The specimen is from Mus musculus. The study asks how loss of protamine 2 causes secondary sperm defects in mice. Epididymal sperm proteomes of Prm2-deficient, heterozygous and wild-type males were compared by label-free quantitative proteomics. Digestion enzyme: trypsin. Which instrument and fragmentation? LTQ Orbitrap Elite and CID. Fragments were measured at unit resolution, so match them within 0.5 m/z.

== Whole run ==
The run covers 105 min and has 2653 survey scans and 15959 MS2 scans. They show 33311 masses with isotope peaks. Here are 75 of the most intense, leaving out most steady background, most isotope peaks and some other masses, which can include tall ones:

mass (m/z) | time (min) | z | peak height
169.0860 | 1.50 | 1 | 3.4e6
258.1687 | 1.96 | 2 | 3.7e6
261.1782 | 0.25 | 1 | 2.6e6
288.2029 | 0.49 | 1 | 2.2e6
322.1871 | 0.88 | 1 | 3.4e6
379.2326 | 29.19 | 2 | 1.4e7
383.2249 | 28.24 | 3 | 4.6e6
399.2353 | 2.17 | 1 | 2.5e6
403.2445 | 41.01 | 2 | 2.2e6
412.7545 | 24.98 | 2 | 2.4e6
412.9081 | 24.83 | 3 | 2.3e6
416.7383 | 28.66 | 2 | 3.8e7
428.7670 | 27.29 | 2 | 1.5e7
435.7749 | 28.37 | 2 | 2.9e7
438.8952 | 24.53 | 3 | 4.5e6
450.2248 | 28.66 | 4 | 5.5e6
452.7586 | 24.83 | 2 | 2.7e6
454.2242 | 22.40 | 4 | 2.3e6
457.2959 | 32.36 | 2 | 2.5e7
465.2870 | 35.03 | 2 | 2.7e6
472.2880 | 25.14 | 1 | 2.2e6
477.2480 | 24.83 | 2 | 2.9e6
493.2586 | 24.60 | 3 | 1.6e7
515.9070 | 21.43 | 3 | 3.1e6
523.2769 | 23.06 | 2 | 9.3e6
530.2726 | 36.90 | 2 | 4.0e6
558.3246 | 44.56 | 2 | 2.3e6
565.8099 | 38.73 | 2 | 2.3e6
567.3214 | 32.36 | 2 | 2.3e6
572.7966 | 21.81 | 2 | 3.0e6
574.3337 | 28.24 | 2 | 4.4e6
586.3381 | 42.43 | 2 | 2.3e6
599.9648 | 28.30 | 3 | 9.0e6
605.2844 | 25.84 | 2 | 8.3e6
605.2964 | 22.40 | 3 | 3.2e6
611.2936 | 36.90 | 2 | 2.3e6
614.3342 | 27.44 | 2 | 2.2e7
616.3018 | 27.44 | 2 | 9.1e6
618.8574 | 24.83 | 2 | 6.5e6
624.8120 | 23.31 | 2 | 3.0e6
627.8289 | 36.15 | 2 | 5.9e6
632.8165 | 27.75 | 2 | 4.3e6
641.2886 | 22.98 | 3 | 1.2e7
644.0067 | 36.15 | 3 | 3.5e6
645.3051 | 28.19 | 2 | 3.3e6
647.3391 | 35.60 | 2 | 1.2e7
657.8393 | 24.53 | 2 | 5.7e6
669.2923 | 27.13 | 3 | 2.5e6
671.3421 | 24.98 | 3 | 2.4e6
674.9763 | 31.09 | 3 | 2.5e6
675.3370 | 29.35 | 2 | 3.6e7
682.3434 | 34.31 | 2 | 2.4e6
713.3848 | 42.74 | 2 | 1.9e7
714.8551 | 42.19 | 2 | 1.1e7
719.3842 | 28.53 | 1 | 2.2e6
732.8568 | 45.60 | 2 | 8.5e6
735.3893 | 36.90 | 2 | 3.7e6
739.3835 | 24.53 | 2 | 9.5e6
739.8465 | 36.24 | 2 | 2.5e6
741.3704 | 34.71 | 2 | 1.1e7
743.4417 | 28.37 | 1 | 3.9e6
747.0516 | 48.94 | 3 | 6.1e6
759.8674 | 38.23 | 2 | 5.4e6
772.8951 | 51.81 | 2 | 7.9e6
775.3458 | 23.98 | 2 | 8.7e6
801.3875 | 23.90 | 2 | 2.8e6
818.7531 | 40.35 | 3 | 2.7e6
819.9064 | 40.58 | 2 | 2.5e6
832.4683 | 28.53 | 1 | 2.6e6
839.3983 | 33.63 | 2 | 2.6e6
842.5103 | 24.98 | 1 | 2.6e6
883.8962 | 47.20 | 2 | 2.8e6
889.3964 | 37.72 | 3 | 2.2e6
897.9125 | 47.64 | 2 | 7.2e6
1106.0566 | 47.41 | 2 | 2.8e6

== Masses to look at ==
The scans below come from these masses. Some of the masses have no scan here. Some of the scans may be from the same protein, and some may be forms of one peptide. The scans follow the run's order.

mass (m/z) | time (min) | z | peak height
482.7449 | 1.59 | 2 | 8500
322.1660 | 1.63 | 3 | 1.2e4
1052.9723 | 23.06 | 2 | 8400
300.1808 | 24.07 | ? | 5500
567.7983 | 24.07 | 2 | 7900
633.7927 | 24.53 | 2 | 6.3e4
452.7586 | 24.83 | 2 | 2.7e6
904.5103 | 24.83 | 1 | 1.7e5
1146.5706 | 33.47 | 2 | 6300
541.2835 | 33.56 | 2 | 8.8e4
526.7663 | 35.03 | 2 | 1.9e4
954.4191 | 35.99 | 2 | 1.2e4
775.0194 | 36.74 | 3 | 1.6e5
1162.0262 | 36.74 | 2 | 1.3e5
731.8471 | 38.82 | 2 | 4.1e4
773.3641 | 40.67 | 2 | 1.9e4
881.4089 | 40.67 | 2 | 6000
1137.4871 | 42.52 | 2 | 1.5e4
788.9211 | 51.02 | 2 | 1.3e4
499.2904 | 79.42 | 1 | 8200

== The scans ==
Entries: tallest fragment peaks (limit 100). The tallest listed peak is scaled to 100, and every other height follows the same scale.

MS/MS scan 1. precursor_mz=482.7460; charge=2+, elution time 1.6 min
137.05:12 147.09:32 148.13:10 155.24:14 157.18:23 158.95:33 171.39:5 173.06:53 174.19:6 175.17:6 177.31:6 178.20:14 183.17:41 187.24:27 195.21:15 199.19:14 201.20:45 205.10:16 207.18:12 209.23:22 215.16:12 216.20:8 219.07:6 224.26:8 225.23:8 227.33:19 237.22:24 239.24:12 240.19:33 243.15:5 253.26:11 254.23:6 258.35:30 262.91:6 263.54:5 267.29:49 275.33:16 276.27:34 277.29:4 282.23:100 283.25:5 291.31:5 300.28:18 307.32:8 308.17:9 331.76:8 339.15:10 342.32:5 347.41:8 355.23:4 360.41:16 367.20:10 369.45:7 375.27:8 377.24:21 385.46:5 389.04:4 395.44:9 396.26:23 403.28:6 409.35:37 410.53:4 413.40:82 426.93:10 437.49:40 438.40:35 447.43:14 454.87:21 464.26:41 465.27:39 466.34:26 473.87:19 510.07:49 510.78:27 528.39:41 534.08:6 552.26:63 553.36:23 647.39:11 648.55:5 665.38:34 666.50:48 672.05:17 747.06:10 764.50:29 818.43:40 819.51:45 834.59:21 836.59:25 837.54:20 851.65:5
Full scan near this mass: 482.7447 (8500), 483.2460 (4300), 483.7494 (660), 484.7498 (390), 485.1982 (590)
Sequence: ISVHDHEK 0.99
Source protein: Golgi-associated RAB2B interactor protein 3 (Garin3, Q5STT6)
Peak labels: 147.09 y1; 183.17 b2-H2O; 201.20 b2; 276.27 y2; 282.23 b3-H2O; 300.28 b3; 396.26 y3-NH3; 413.40 y3; 473.87 p-H2O^2; 528.39 y4; 552.26 b5; 553.36 b5 isotope; 647.39 y5-H2O; 648.55 y5-H2O isotope; 665.38 y5; 764.50 y6; 818.43 b7

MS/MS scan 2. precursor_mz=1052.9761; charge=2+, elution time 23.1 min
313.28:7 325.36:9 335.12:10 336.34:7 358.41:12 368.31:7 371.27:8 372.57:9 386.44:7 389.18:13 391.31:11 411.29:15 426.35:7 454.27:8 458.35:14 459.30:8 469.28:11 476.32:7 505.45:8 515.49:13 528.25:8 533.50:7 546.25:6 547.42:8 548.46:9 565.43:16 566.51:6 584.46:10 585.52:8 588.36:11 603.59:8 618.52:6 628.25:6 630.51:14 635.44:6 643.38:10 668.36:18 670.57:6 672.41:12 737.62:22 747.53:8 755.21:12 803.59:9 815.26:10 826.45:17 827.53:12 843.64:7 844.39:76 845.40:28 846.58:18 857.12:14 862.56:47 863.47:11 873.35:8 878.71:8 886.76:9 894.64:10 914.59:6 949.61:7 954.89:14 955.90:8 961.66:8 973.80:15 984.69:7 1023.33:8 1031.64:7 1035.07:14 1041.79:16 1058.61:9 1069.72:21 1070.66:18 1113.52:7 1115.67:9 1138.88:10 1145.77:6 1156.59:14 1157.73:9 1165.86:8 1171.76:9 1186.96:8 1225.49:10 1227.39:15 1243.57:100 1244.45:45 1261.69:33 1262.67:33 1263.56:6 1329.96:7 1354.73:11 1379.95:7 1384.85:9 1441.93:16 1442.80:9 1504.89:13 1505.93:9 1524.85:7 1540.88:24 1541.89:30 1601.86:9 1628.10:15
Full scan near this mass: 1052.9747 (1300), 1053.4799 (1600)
Sequence: GEGDQNSRPQSSPTVSEATSA 0.99
Source protein: Golgi-associated RAB2B interactor protein 3 (Garin3, Q5STT6)
Peak labels: 469.28 b5-H2O; 547.42 y6-H2O; 565.43 y6; 566.51 y6 isotope; 584.46 b6-NH3; 670.57 b7-H2O; 747.53 y8-H2O; 826.45 b8-H2O; 844.39 b8; 845.40 b8 isotope; 862.56 y9; 863.47 y9 isotope; 914.59 b18^2; 949.61 y10; 1069.72 b10; 1070.66 b10 isotope; 1156.59 b11; 1157.73 b11 isotope; 1243.57 b12; 1244.45 b12 isotope; 1261.69 y13; 1441.93 b14; 1442.80 b14 isotope; 1504.89 y15; 1505.93 y15 isotope; 1540.88 b15; 1601.86 y16-NH3

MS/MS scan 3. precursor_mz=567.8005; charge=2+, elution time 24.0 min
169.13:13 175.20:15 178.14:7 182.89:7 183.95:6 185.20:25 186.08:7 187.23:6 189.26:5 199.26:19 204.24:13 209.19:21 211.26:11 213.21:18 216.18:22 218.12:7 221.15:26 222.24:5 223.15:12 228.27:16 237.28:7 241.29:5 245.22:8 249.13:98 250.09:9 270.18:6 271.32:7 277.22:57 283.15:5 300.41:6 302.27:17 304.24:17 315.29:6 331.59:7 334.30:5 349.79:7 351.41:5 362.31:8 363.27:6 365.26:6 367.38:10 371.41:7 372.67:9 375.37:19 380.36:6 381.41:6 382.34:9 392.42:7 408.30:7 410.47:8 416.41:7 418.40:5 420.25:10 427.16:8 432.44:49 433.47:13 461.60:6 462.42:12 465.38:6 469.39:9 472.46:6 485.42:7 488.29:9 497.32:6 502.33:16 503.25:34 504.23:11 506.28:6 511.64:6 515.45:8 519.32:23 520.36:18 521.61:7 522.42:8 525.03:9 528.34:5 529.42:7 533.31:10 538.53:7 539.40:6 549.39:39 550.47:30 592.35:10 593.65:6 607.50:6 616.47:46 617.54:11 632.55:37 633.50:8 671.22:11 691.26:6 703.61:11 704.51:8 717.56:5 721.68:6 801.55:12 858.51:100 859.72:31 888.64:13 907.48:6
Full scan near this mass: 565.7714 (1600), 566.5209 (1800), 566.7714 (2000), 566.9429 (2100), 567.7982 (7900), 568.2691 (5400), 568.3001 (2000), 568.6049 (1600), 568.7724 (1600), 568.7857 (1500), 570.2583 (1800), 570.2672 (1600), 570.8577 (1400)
Sequence: IYGGQIAGAER 0.99
Source protein: Serine protease 40 (Prss40, A6H6T1)
Peak labels: 175.20 y1; 249.13 a2; 277.22 b2; 304.24 y2; 334.30 b3; 375.37 y3; 432.44 y4; 433.47 y4 isotope; 502.33 b5-NH3; 503.25 y5; 504.23 y5 isotope; 519.32 b5; 616.47 y6; 617.54 y6 isotope; 632.55 b6; 633.50 b6 isotope; 801.55 y8; 858.51 y9

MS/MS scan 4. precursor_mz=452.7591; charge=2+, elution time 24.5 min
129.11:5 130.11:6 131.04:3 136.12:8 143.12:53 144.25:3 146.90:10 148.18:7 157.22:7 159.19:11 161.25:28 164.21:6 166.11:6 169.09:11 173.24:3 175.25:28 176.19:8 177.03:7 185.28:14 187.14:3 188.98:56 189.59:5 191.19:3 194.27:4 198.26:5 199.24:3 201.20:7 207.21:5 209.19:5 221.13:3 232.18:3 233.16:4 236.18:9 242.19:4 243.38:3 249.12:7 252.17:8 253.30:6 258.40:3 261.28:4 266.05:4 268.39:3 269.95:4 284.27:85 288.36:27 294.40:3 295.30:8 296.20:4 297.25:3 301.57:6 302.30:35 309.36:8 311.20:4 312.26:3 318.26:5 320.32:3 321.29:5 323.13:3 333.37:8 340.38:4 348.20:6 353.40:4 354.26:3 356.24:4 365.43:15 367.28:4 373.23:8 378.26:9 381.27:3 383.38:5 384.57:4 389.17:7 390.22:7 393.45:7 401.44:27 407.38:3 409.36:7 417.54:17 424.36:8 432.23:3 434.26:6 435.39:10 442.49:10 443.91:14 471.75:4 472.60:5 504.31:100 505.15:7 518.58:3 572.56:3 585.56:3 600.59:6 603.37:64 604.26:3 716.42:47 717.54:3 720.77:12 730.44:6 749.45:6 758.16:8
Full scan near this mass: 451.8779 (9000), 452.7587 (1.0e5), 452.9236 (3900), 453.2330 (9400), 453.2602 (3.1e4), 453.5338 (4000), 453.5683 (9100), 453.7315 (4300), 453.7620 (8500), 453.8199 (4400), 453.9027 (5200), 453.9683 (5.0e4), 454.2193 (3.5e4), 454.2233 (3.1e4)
Sequence: STLVSEIR 0.99
Source protein: Golgi-associated RAB2B interactor protein 3 (Garin3, Q5STT6)
Peak labels: 161.25 a2; 175.25 y1; 188.98 b2; 284.27 b3-H2O; 288.36 y2; 302.30 b3; 383.38 b4-H2O; 401.44 b4; 417.54 y3; 443.91 p-H2O^2; 504.31 y4; 505.15 y4 isotope; 603.37 y5; 604.26 y5 isotope; 716.42 y6; 717.54 y6 isotope; 730.44 b7

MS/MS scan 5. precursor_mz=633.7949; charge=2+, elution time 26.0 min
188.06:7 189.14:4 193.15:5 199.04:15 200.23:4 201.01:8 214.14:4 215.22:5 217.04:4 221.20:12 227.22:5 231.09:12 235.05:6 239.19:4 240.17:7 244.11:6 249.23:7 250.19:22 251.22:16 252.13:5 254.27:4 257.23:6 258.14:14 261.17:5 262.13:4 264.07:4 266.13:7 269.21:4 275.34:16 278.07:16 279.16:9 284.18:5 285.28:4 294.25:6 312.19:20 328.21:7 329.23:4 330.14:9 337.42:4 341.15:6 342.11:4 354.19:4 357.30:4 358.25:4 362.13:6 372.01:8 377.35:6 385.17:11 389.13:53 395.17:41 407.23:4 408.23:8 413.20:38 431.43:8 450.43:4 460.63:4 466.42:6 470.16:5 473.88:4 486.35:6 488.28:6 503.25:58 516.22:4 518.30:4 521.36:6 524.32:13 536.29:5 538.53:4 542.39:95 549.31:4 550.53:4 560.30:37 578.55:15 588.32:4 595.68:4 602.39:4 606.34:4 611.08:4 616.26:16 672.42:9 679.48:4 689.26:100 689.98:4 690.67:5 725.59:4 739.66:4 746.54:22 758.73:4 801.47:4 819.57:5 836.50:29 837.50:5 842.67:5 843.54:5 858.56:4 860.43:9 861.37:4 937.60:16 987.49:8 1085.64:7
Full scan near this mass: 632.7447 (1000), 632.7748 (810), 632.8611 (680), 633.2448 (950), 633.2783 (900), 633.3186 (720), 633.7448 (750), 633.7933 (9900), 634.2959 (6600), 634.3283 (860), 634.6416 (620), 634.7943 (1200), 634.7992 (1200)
Sequence: ESLTM(+15.99)WNNQK 0.99
Source protein: A-kinase anchor protein 4 (Akap4, Q60662)
Peak labels: 199.04 b2-H2O; 217.04 b2; 257.23 y2-H2O; 258.14 y2-NH3; 275.34 y2; 312.19 b3-H2O; 330.14 b3; 389.13 y3; 413.20 b4-H2O; 431.43 b4; 503.25 y4; 560.30 b5-H2O or y9-H2O^2; 578.55 b5; 672.42 y5-NH3; 689.26 y5; 746.54 b6-H2O; 836.50 y6; 837.50 y6 isotope; 860.43 b7-H2O; 937.60 y7

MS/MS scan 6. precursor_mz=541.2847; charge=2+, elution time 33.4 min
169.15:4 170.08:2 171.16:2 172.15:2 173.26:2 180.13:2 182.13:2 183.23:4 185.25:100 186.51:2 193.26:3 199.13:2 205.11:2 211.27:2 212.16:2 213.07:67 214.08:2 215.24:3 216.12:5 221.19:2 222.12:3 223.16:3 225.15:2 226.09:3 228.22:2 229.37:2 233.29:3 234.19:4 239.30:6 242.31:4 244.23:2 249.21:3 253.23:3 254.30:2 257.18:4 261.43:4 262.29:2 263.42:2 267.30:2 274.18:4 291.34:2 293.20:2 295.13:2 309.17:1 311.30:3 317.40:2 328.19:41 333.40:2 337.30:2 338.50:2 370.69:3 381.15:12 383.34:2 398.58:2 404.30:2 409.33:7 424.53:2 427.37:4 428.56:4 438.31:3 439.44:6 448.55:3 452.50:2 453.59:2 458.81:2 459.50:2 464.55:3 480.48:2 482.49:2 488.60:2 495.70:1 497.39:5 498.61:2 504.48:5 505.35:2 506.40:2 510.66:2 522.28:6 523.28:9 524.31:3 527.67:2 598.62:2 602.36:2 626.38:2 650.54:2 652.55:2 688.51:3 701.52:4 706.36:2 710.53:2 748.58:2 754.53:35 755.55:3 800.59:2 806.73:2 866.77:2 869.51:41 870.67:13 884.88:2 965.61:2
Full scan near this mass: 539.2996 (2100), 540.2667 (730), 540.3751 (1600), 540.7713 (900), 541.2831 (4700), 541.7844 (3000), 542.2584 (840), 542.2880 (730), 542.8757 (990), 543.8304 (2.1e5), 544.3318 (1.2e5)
Sequence: unassigned

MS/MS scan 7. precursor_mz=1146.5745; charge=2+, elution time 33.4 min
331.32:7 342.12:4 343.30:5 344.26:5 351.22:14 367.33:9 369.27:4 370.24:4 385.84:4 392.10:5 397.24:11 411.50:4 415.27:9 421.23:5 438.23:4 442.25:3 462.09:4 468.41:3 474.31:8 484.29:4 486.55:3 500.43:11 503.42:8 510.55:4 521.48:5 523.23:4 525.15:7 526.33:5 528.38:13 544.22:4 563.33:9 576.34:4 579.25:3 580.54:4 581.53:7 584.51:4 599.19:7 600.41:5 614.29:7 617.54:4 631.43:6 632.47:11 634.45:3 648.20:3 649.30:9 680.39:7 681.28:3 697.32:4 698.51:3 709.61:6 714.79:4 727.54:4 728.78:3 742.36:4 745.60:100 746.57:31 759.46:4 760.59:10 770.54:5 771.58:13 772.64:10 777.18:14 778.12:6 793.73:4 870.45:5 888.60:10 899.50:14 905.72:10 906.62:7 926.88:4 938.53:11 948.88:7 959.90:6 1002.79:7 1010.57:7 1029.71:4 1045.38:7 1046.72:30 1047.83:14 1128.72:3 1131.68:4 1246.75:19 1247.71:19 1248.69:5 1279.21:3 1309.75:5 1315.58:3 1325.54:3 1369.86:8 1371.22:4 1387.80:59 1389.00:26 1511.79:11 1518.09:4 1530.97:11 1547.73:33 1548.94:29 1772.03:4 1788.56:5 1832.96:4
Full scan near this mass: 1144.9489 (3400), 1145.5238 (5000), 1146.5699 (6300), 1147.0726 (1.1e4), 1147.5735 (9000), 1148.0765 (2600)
Sequence: SFASQQQKPEDSTIPSTELAK 0.99
Source protein: 26S proteasome non-ATPase regulatory subunit 8 (Psmd8, Q9CX56)
Peak labels: 331.32 y3; 503.42 b5-H2O; 521.48 b5; 581.53 y11^2; 632.47 b6-NH3; 649.30 b6; 727.54 y7-H2O; 745.60 y7; 746.57 y7 isotope; 759.46 b7-H2O; 760.59 b7-NH3; 888.60 b8-NH3; 905.72 b8; 906.62 b8 isotope; 1002.79 b9; 1046.72 y10; 1047.83 y10 isotope; 1131.68 b10; 1246.75 b11; 1247.71 b11 isotope; 1315.58 b12-H2O; 1369.86 y13-H2O; 1387.80 y13; 1389.00 y13 isotope; 1530.97 b14-NH3; 1547.73 b14; 1772.03 y16; 1832.96 b17

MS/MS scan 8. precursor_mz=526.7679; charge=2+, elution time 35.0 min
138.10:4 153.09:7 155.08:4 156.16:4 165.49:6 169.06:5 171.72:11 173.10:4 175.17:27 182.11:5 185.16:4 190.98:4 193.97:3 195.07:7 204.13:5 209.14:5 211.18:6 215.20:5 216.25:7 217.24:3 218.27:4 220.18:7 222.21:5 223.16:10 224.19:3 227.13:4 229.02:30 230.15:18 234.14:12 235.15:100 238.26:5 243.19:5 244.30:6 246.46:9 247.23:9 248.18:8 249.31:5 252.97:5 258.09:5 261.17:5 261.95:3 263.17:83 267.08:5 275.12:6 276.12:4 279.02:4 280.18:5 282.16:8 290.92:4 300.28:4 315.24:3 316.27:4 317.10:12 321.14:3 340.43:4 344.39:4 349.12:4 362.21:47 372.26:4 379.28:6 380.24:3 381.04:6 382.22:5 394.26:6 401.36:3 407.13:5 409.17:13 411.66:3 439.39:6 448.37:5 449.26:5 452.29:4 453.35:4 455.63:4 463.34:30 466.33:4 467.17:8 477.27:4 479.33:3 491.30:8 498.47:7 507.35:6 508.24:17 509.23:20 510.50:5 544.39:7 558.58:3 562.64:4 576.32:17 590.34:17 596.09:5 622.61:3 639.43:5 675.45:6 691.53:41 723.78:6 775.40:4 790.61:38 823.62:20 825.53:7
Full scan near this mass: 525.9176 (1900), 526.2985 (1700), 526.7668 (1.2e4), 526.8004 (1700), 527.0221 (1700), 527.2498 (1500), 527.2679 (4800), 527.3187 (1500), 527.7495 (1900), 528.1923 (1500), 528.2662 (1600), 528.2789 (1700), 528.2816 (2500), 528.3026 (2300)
Sequence: DFVDLTQSK 0.95
Source protein: Testis-expressed protein 26 (Tex26, Q0VB26)
Peak labels: 223.16 y4-H2O^2; 234.14 y2; 235.15 a2; 263.17 b2; 362.21 y3 or b3; 463.34 y4; 477.27 b4; 576.32 y5; 590.34 b5; 691.53 y6; 790.61 y7

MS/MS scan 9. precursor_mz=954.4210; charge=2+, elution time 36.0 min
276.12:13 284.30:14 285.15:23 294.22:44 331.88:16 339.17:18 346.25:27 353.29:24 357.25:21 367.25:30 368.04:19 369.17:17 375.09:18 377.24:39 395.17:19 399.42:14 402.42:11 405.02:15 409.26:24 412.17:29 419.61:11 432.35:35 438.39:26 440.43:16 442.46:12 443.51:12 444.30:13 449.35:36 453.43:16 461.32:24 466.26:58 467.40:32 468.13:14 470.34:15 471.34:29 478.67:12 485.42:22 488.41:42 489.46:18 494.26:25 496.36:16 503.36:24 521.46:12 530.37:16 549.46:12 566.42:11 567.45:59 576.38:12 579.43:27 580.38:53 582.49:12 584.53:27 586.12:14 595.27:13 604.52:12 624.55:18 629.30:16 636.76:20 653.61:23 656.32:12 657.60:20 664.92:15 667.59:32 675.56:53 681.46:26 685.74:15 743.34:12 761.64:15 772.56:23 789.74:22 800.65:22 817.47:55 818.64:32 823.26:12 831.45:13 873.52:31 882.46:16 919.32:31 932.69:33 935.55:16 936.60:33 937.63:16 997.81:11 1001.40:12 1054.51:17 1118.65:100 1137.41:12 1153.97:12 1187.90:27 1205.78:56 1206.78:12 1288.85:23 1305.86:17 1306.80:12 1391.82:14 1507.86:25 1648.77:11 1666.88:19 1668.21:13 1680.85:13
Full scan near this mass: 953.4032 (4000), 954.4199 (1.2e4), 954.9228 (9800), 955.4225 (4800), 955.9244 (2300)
Sequence: LQSTGDTSWDSYATTM(+15.99)K 0.99
Source protein: Testis-expressed protein 26 (Tex26, Q0VB26)
Peak labels: 294.22 y2; 395.17 y3; 402.42 a4; 470.34 b5-NH3; 496.36 y4; 549.46 y5-H2O; 567.45 y5; 584.53 b6-H2O; 675.56 a7; 772.56 b8-H2O; 817.47 y7; 818.64 y7 isotope; 932.69 y8; 1118.65 y9; 1205.78 y10; 1206.78 y10 isotope; 1666.88 y15

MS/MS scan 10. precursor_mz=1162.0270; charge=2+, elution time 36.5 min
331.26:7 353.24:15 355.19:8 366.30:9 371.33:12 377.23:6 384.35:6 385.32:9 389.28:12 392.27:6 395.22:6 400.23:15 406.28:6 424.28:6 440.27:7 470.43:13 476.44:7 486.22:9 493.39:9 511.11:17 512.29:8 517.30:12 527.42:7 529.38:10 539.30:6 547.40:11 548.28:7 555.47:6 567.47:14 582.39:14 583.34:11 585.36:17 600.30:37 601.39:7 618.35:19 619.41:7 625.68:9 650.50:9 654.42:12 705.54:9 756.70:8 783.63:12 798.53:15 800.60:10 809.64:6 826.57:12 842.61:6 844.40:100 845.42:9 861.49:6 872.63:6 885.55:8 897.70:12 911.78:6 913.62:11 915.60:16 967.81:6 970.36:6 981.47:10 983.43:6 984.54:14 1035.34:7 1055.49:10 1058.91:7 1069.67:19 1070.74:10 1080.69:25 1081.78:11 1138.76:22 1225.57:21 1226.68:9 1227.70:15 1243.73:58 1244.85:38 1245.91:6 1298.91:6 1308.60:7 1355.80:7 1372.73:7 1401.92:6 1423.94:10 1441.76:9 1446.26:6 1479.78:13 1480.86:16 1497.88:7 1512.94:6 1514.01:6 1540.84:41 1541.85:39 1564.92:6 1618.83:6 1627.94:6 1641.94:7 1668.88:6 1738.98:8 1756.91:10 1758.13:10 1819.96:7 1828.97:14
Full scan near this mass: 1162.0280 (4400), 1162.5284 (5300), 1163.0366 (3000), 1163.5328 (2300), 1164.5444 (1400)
Against scan 2, this peptide measures about 218.10 Da heavier. The peaks in common include scan 2's b8, b10, b12, b14 and b15. Shifted by that mass: that scan's y6 to 783.63 (y8 here), y9 to 1080.69 (y11 here), y13 to 1479.78 (y15 here).
Sequence: GEGDQNSRPQSSPTVSEATSAAF 0.90
Source protein: Golgi-associated RAB2B interactor protein 3 (Garin3, Q5STT6)
Peak labels: 331.26 a4; 395.22 y4; 470.43 b5-NH3; 567.47 y6; 601.39 b6; 783.63 y8; 826.57 b8-H2O; 844.40 b8; 845.42 b8 isotope; 913.62 a9; 1069.67 b10; 1070.74 b10 isotope; 1080.69 y11; 1081.78 y11 isotope; 1225.57 b12-H2O; 1243.73 b12; 1244.85 b12 isotope; 1441.76 b14; 1479.78 y15; 1512.94 a15; 1540.84 b15; 1541.85 b15 isotope; 1618.83 y16-NH3; 1627.94 b16; 1738.98 b17-H2O; 1756.91 b17; 1819.96 y18-NH3

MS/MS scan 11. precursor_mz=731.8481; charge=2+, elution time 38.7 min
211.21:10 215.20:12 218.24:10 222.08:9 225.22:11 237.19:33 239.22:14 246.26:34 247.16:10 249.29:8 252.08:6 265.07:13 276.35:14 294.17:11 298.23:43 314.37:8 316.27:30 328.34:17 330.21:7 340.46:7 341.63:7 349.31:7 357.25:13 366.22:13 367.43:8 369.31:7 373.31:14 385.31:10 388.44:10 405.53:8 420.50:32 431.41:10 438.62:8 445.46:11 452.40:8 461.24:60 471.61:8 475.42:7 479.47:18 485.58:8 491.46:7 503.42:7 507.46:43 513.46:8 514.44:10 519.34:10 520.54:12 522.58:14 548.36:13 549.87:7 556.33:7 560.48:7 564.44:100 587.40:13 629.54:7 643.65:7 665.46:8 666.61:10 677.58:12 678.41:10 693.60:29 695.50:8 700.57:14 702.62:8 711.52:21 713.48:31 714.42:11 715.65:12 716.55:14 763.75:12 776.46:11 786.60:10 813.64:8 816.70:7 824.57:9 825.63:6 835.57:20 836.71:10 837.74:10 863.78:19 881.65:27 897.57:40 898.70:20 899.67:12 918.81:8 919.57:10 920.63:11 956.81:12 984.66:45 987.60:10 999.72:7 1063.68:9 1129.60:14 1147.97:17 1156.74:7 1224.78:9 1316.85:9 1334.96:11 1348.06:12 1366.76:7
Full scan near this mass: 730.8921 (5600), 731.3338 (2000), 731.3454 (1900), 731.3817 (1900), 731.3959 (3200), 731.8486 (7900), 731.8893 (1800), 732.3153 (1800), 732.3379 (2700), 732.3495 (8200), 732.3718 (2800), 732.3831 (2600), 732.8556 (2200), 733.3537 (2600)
Sequence: DVTYSYGLGSC(+71.04)VK 0.99
Source protein: Outer dense fiber protein 1 (Odf1, Q61999)
Peak labels: 215.20 b2; 246.26 y2; 298.23 b3-H2O; 316.27 b3; 420.50 y3; 479.47 b4; 507.46 y4; 548.36 b5-H2O; 564.44 y5; 665.46 y12-H2O^2; 677.58 y6; 711.52 b6-H2O; 716.55 y7-H2O; 786.60 b7; 881.65 b8-H2O; 897.57 y8; 898.70 y8 isotope; 984.66 y9; 1316.85 b12

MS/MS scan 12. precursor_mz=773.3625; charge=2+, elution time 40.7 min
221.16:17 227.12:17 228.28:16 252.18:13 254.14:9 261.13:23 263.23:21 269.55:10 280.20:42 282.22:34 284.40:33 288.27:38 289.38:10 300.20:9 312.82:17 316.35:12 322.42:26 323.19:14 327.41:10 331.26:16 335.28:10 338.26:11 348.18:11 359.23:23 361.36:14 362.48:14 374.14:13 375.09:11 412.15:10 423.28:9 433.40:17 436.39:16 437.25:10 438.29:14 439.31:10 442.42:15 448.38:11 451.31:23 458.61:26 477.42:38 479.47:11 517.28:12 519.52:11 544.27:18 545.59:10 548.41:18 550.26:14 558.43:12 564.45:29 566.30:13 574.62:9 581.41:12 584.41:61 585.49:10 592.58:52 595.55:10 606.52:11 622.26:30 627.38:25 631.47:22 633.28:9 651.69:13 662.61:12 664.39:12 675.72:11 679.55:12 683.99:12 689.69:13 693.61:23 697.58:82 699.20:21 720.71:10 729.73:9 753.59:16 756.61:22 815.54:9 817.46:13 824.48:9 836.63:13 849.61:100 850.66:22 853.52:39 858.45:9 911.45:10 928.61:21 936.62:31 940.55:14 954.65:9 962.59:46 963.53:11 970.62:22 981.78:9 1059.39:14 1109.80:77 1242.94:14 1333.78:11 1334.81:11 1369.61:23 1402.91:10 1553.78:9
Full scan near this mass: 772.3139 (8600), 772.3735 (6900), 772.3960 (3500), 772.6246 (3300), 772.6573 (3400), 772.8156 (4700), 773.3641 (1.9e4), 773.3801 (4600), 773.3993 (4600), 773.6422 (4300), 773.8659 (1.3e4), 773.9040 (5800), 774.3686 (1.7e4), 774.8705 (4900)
Sequence: NLHNITGVLM(+15.99)TDSD 0.99
Source protein: A-kinase anchor protein 4 (Akap4, Q60662)
Peak labels: 221.16 y2; 479.47 b4; 564.45 a5; 584.41 y5; 585.49 y5 isotope; 592.58 b5; 693.61 b6; 697.58 y6; 849.61 b8; 850.66 b8 isotope; 853.52 y8; 954.65 y9; 1109.80 b10

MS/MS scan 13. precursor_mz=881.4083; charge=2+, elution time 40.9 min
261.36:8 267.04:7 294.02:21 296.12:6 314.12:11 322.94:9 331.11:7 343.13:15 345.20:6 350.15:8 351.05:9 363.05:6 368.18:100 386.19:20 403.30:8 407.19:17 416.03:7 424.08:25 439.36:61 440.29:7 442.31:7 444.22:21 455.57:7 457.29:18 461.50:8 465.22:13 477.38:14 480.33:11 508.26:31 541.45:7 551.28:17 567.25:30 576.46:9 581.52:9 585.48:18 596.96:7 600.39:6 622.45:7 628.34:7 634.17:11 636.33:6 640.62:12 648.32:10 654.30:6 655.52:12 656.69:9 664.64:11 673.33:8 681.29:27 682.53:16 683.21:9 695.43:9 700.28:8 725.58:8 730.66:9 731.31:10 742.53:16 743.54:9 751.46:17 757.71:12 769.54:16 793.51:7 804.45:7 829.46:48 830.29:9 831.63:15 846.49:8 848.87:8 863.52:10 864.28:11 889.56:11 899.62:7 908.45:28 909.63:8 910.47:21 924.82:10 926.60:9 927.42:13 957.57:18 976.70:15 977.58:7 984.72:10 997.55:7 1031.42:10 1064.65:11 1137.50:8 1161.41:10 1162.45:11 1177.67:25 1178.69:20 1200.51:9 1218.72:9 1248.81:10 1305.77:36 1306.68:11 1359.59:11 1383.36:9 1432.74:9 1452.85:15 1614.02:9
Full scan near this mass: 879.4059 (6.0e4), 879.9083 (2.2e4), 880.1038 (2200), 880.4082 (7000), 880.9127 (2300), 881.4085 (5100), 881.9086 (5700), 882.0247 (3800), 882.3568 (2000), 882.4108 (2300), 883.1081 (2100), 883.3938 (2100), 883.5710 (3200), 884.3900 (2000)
Sequence: EQQAQNSFSSFTLM(+15.99)K 0.99
Source protein: N-acetyl-D-glucosamine kinase (Nagk, Q9QZ08)
Peak labels: 294.02 y2; 368.18 b3-H2O; 386.19 b3; 407.19 y3; 439.36 b4-H2O; 457.29 b4; 508.26 y4; 567.25 b5-H2O; 585.48 b5; 655.52 y5; 681.29 b6-H2O; 742.53 y6; 743.54 y6 isotope; 829.46 y7; 830.29 y7 isotope; 976.70 y8; 977.58 y8 isotope; 1177.67 y10; 1178.69 y10 isotope; 1305.77 y11; 1306.68 y11 isotope

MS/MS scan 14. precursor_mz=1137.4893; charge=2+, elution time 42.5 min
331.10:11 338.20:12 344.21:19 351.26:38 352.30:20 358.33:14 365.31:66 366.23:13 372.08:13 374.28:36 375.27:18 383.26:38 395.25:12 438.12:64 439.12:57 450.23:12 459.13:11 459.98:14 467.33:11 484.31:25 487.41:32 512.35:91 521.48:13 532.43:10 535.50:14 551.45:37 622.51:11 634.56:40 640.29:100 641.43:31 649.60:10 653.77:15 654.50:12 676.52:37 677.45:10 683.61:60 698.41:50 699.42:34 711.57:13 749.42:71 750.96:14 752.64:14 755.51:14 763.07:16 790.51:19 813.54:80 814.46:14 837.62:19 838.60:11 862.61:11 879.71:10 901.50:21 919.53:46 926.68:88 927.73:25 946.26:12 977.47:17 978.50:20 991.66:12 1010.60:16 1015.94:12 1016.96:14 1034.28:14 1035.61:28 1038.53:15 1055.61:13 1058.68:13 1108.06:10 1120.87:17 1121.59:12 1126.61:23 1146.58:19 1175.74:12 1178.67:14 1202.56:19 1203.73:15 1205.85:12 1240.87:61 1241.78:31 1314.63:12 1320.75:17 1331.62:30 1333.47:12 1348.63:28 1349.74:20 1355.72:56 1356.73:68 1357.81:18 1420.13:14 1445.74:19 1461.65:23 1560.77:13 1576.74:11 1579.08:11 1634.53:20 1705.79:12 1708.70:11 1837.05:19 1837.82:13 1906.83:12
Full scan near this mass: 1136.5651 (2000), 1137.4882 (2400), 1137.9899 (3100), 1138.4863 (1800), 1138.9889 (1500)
Sequence: RPEEQC(+47.98)QDNAELDFISGM(+15.99)K 0.85
Source protein: A-kinase anchor protein 4 (Akap4, Q60662)
Peak labels: 351.26 y3; 365.31 b3-H2O; 383.26 b3; 438.12 y4; 484.31 a4; 512.35 b4; 551.45 y5; 622.51 b5-H2O; 640.29 b5; 641.43 b5 isotope; 698.41 y6; 813.54 y7; 814.46 y7 isotope; 862.61 b14^2; 901.50 b7-H2O; 919.53 b7; 926.68 y8; 927.73 y8 isotope; 1034.28 b8; 1038.53 y9-NH3; 1055.61 y9; 1126.61 y10; 1202.56 b10-NH3; 1203.73 b10-NH3 isotope; 1240.87 y11; 1241.78 y11 isotope; 1331.62 b11-NH3; 1348.63 b11; 1349.74 b11 isotope; 1355.72 y12; 1461.65 b12; 1576.74 b13; 1634.53 y14; 1705.79 b14-H2O; 1837.05 b15; 1906.83 b16-NH3

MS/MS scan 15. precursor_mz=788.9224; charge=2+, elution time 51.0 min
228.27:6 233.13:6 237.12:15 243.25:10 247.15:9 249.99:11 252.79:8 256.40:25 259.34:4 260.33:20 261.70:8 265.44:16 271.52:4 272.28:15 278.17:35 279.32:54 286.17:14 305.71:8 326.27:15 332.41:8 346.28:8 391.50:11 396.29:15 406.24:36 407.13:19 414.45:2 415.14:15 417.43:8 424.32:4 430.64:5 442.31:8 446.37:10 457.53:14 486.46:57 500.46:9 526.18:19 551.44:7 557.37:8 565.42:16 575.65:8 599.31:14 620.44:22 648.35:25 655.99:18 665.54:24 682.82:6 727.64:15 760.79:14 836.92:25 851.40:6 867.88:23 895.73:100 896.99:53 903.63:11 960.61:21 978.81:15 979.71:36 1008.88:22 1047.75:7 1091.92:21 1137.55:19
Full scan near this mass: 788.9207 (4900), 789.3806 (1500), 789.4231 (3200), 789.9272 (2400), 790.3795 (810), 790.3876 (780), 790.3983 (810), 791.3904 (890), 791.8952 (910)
Sequence: YNYQIPAQIPELK 0.98
Source protein: Testis-expressed protein 26 (Tex26, Q0VB26)
Peak labels: 260.33 y2 or b2-H2O; 278.17 b2; 424.32 b3-NH3; 486.46 y4; 551.44 b4-H2O; 599.31 y5; 665.54 b5-NH3; 727.64 y6; 895.73 y8; 960.61 b8-H2O; 978.81 b8; 1008.88 y9; 1091.92 b9

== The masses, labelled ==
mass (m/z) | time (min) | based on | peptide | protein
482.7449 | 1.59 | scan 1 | ISVHDHEK | Garin3
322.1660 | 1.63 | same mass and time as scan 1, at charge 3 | ISVHDHEK | Garin3
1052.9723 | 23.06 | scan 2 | GEGDQNSRPQSSPTVSEATSA | Garin3
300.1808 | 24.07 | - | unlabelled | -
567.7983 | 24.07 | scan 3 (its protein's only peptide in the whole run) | IYGGQIAGAER | Prss40 (rests on one peptide)
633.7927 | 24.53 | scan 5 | ESLTM(+15.99)WNNQK | Akap4
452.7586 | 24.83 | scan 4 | STLVSEIR | Garin3
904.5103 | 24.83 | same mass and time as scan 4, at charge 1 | STLVSEIR | Garin3
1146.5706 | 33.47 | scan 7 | SFASQQQKPEDSTIPSTELAK | Psmd8
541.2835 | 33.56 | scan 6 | unlabelled | -
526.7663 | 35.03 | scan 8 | DFVDLTQSK | Tex26
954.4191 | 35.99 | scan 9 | LQSTGDTSWDSYATTM(+15.99)K | Tex26
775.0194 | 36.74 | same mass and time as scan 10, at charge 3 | GEGDQNSRPQSSPTVSEATSAAF | Garin3
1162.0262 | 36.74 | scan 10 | GEGDQNSRPQSSPTVSEATSAAF | Garin3
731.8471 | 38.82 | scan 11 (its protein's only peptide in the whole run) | DVTYSYGLGSC(+71.04)VK | Odf1 (rests on one peptide)
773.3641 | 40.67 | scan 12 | NLHNITGVLM(+15.99)TDSD | Akap4
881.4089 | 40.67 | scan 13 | EQQAQNSFSSFTLM(+15.99)K | Nagk
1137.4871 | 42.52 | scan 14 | RPEEQC(+47.98)QDNAELDFISGM(+15.99)K | Akap4
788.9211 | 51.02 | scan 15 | YNYQIPAQIPELK | Tex26
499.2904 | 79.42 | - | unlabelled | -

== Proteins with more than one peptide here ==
- Scans 1, 2, 4 and 10: 4 peptides of Golgi-associated RAB2B interactor protein 3 (Garin3, Q5STT6). These scans cover residues 137-144 and 206-236 of its 665 residues.
- Scans 5, 12 and 14: 3 peptides of A-kinase anchor protein 4 (Akap4, Q60662). These scans cover residues 388-401, 503-512 and 671-689 of its 849 residues.
- Scans 8, 9 and 15: 3 peptides of Testis-expressed protein 26 (Tex26, Q0VB26). These scans cover residues 18-34, 146-154 and 180-192 of its 296 residues.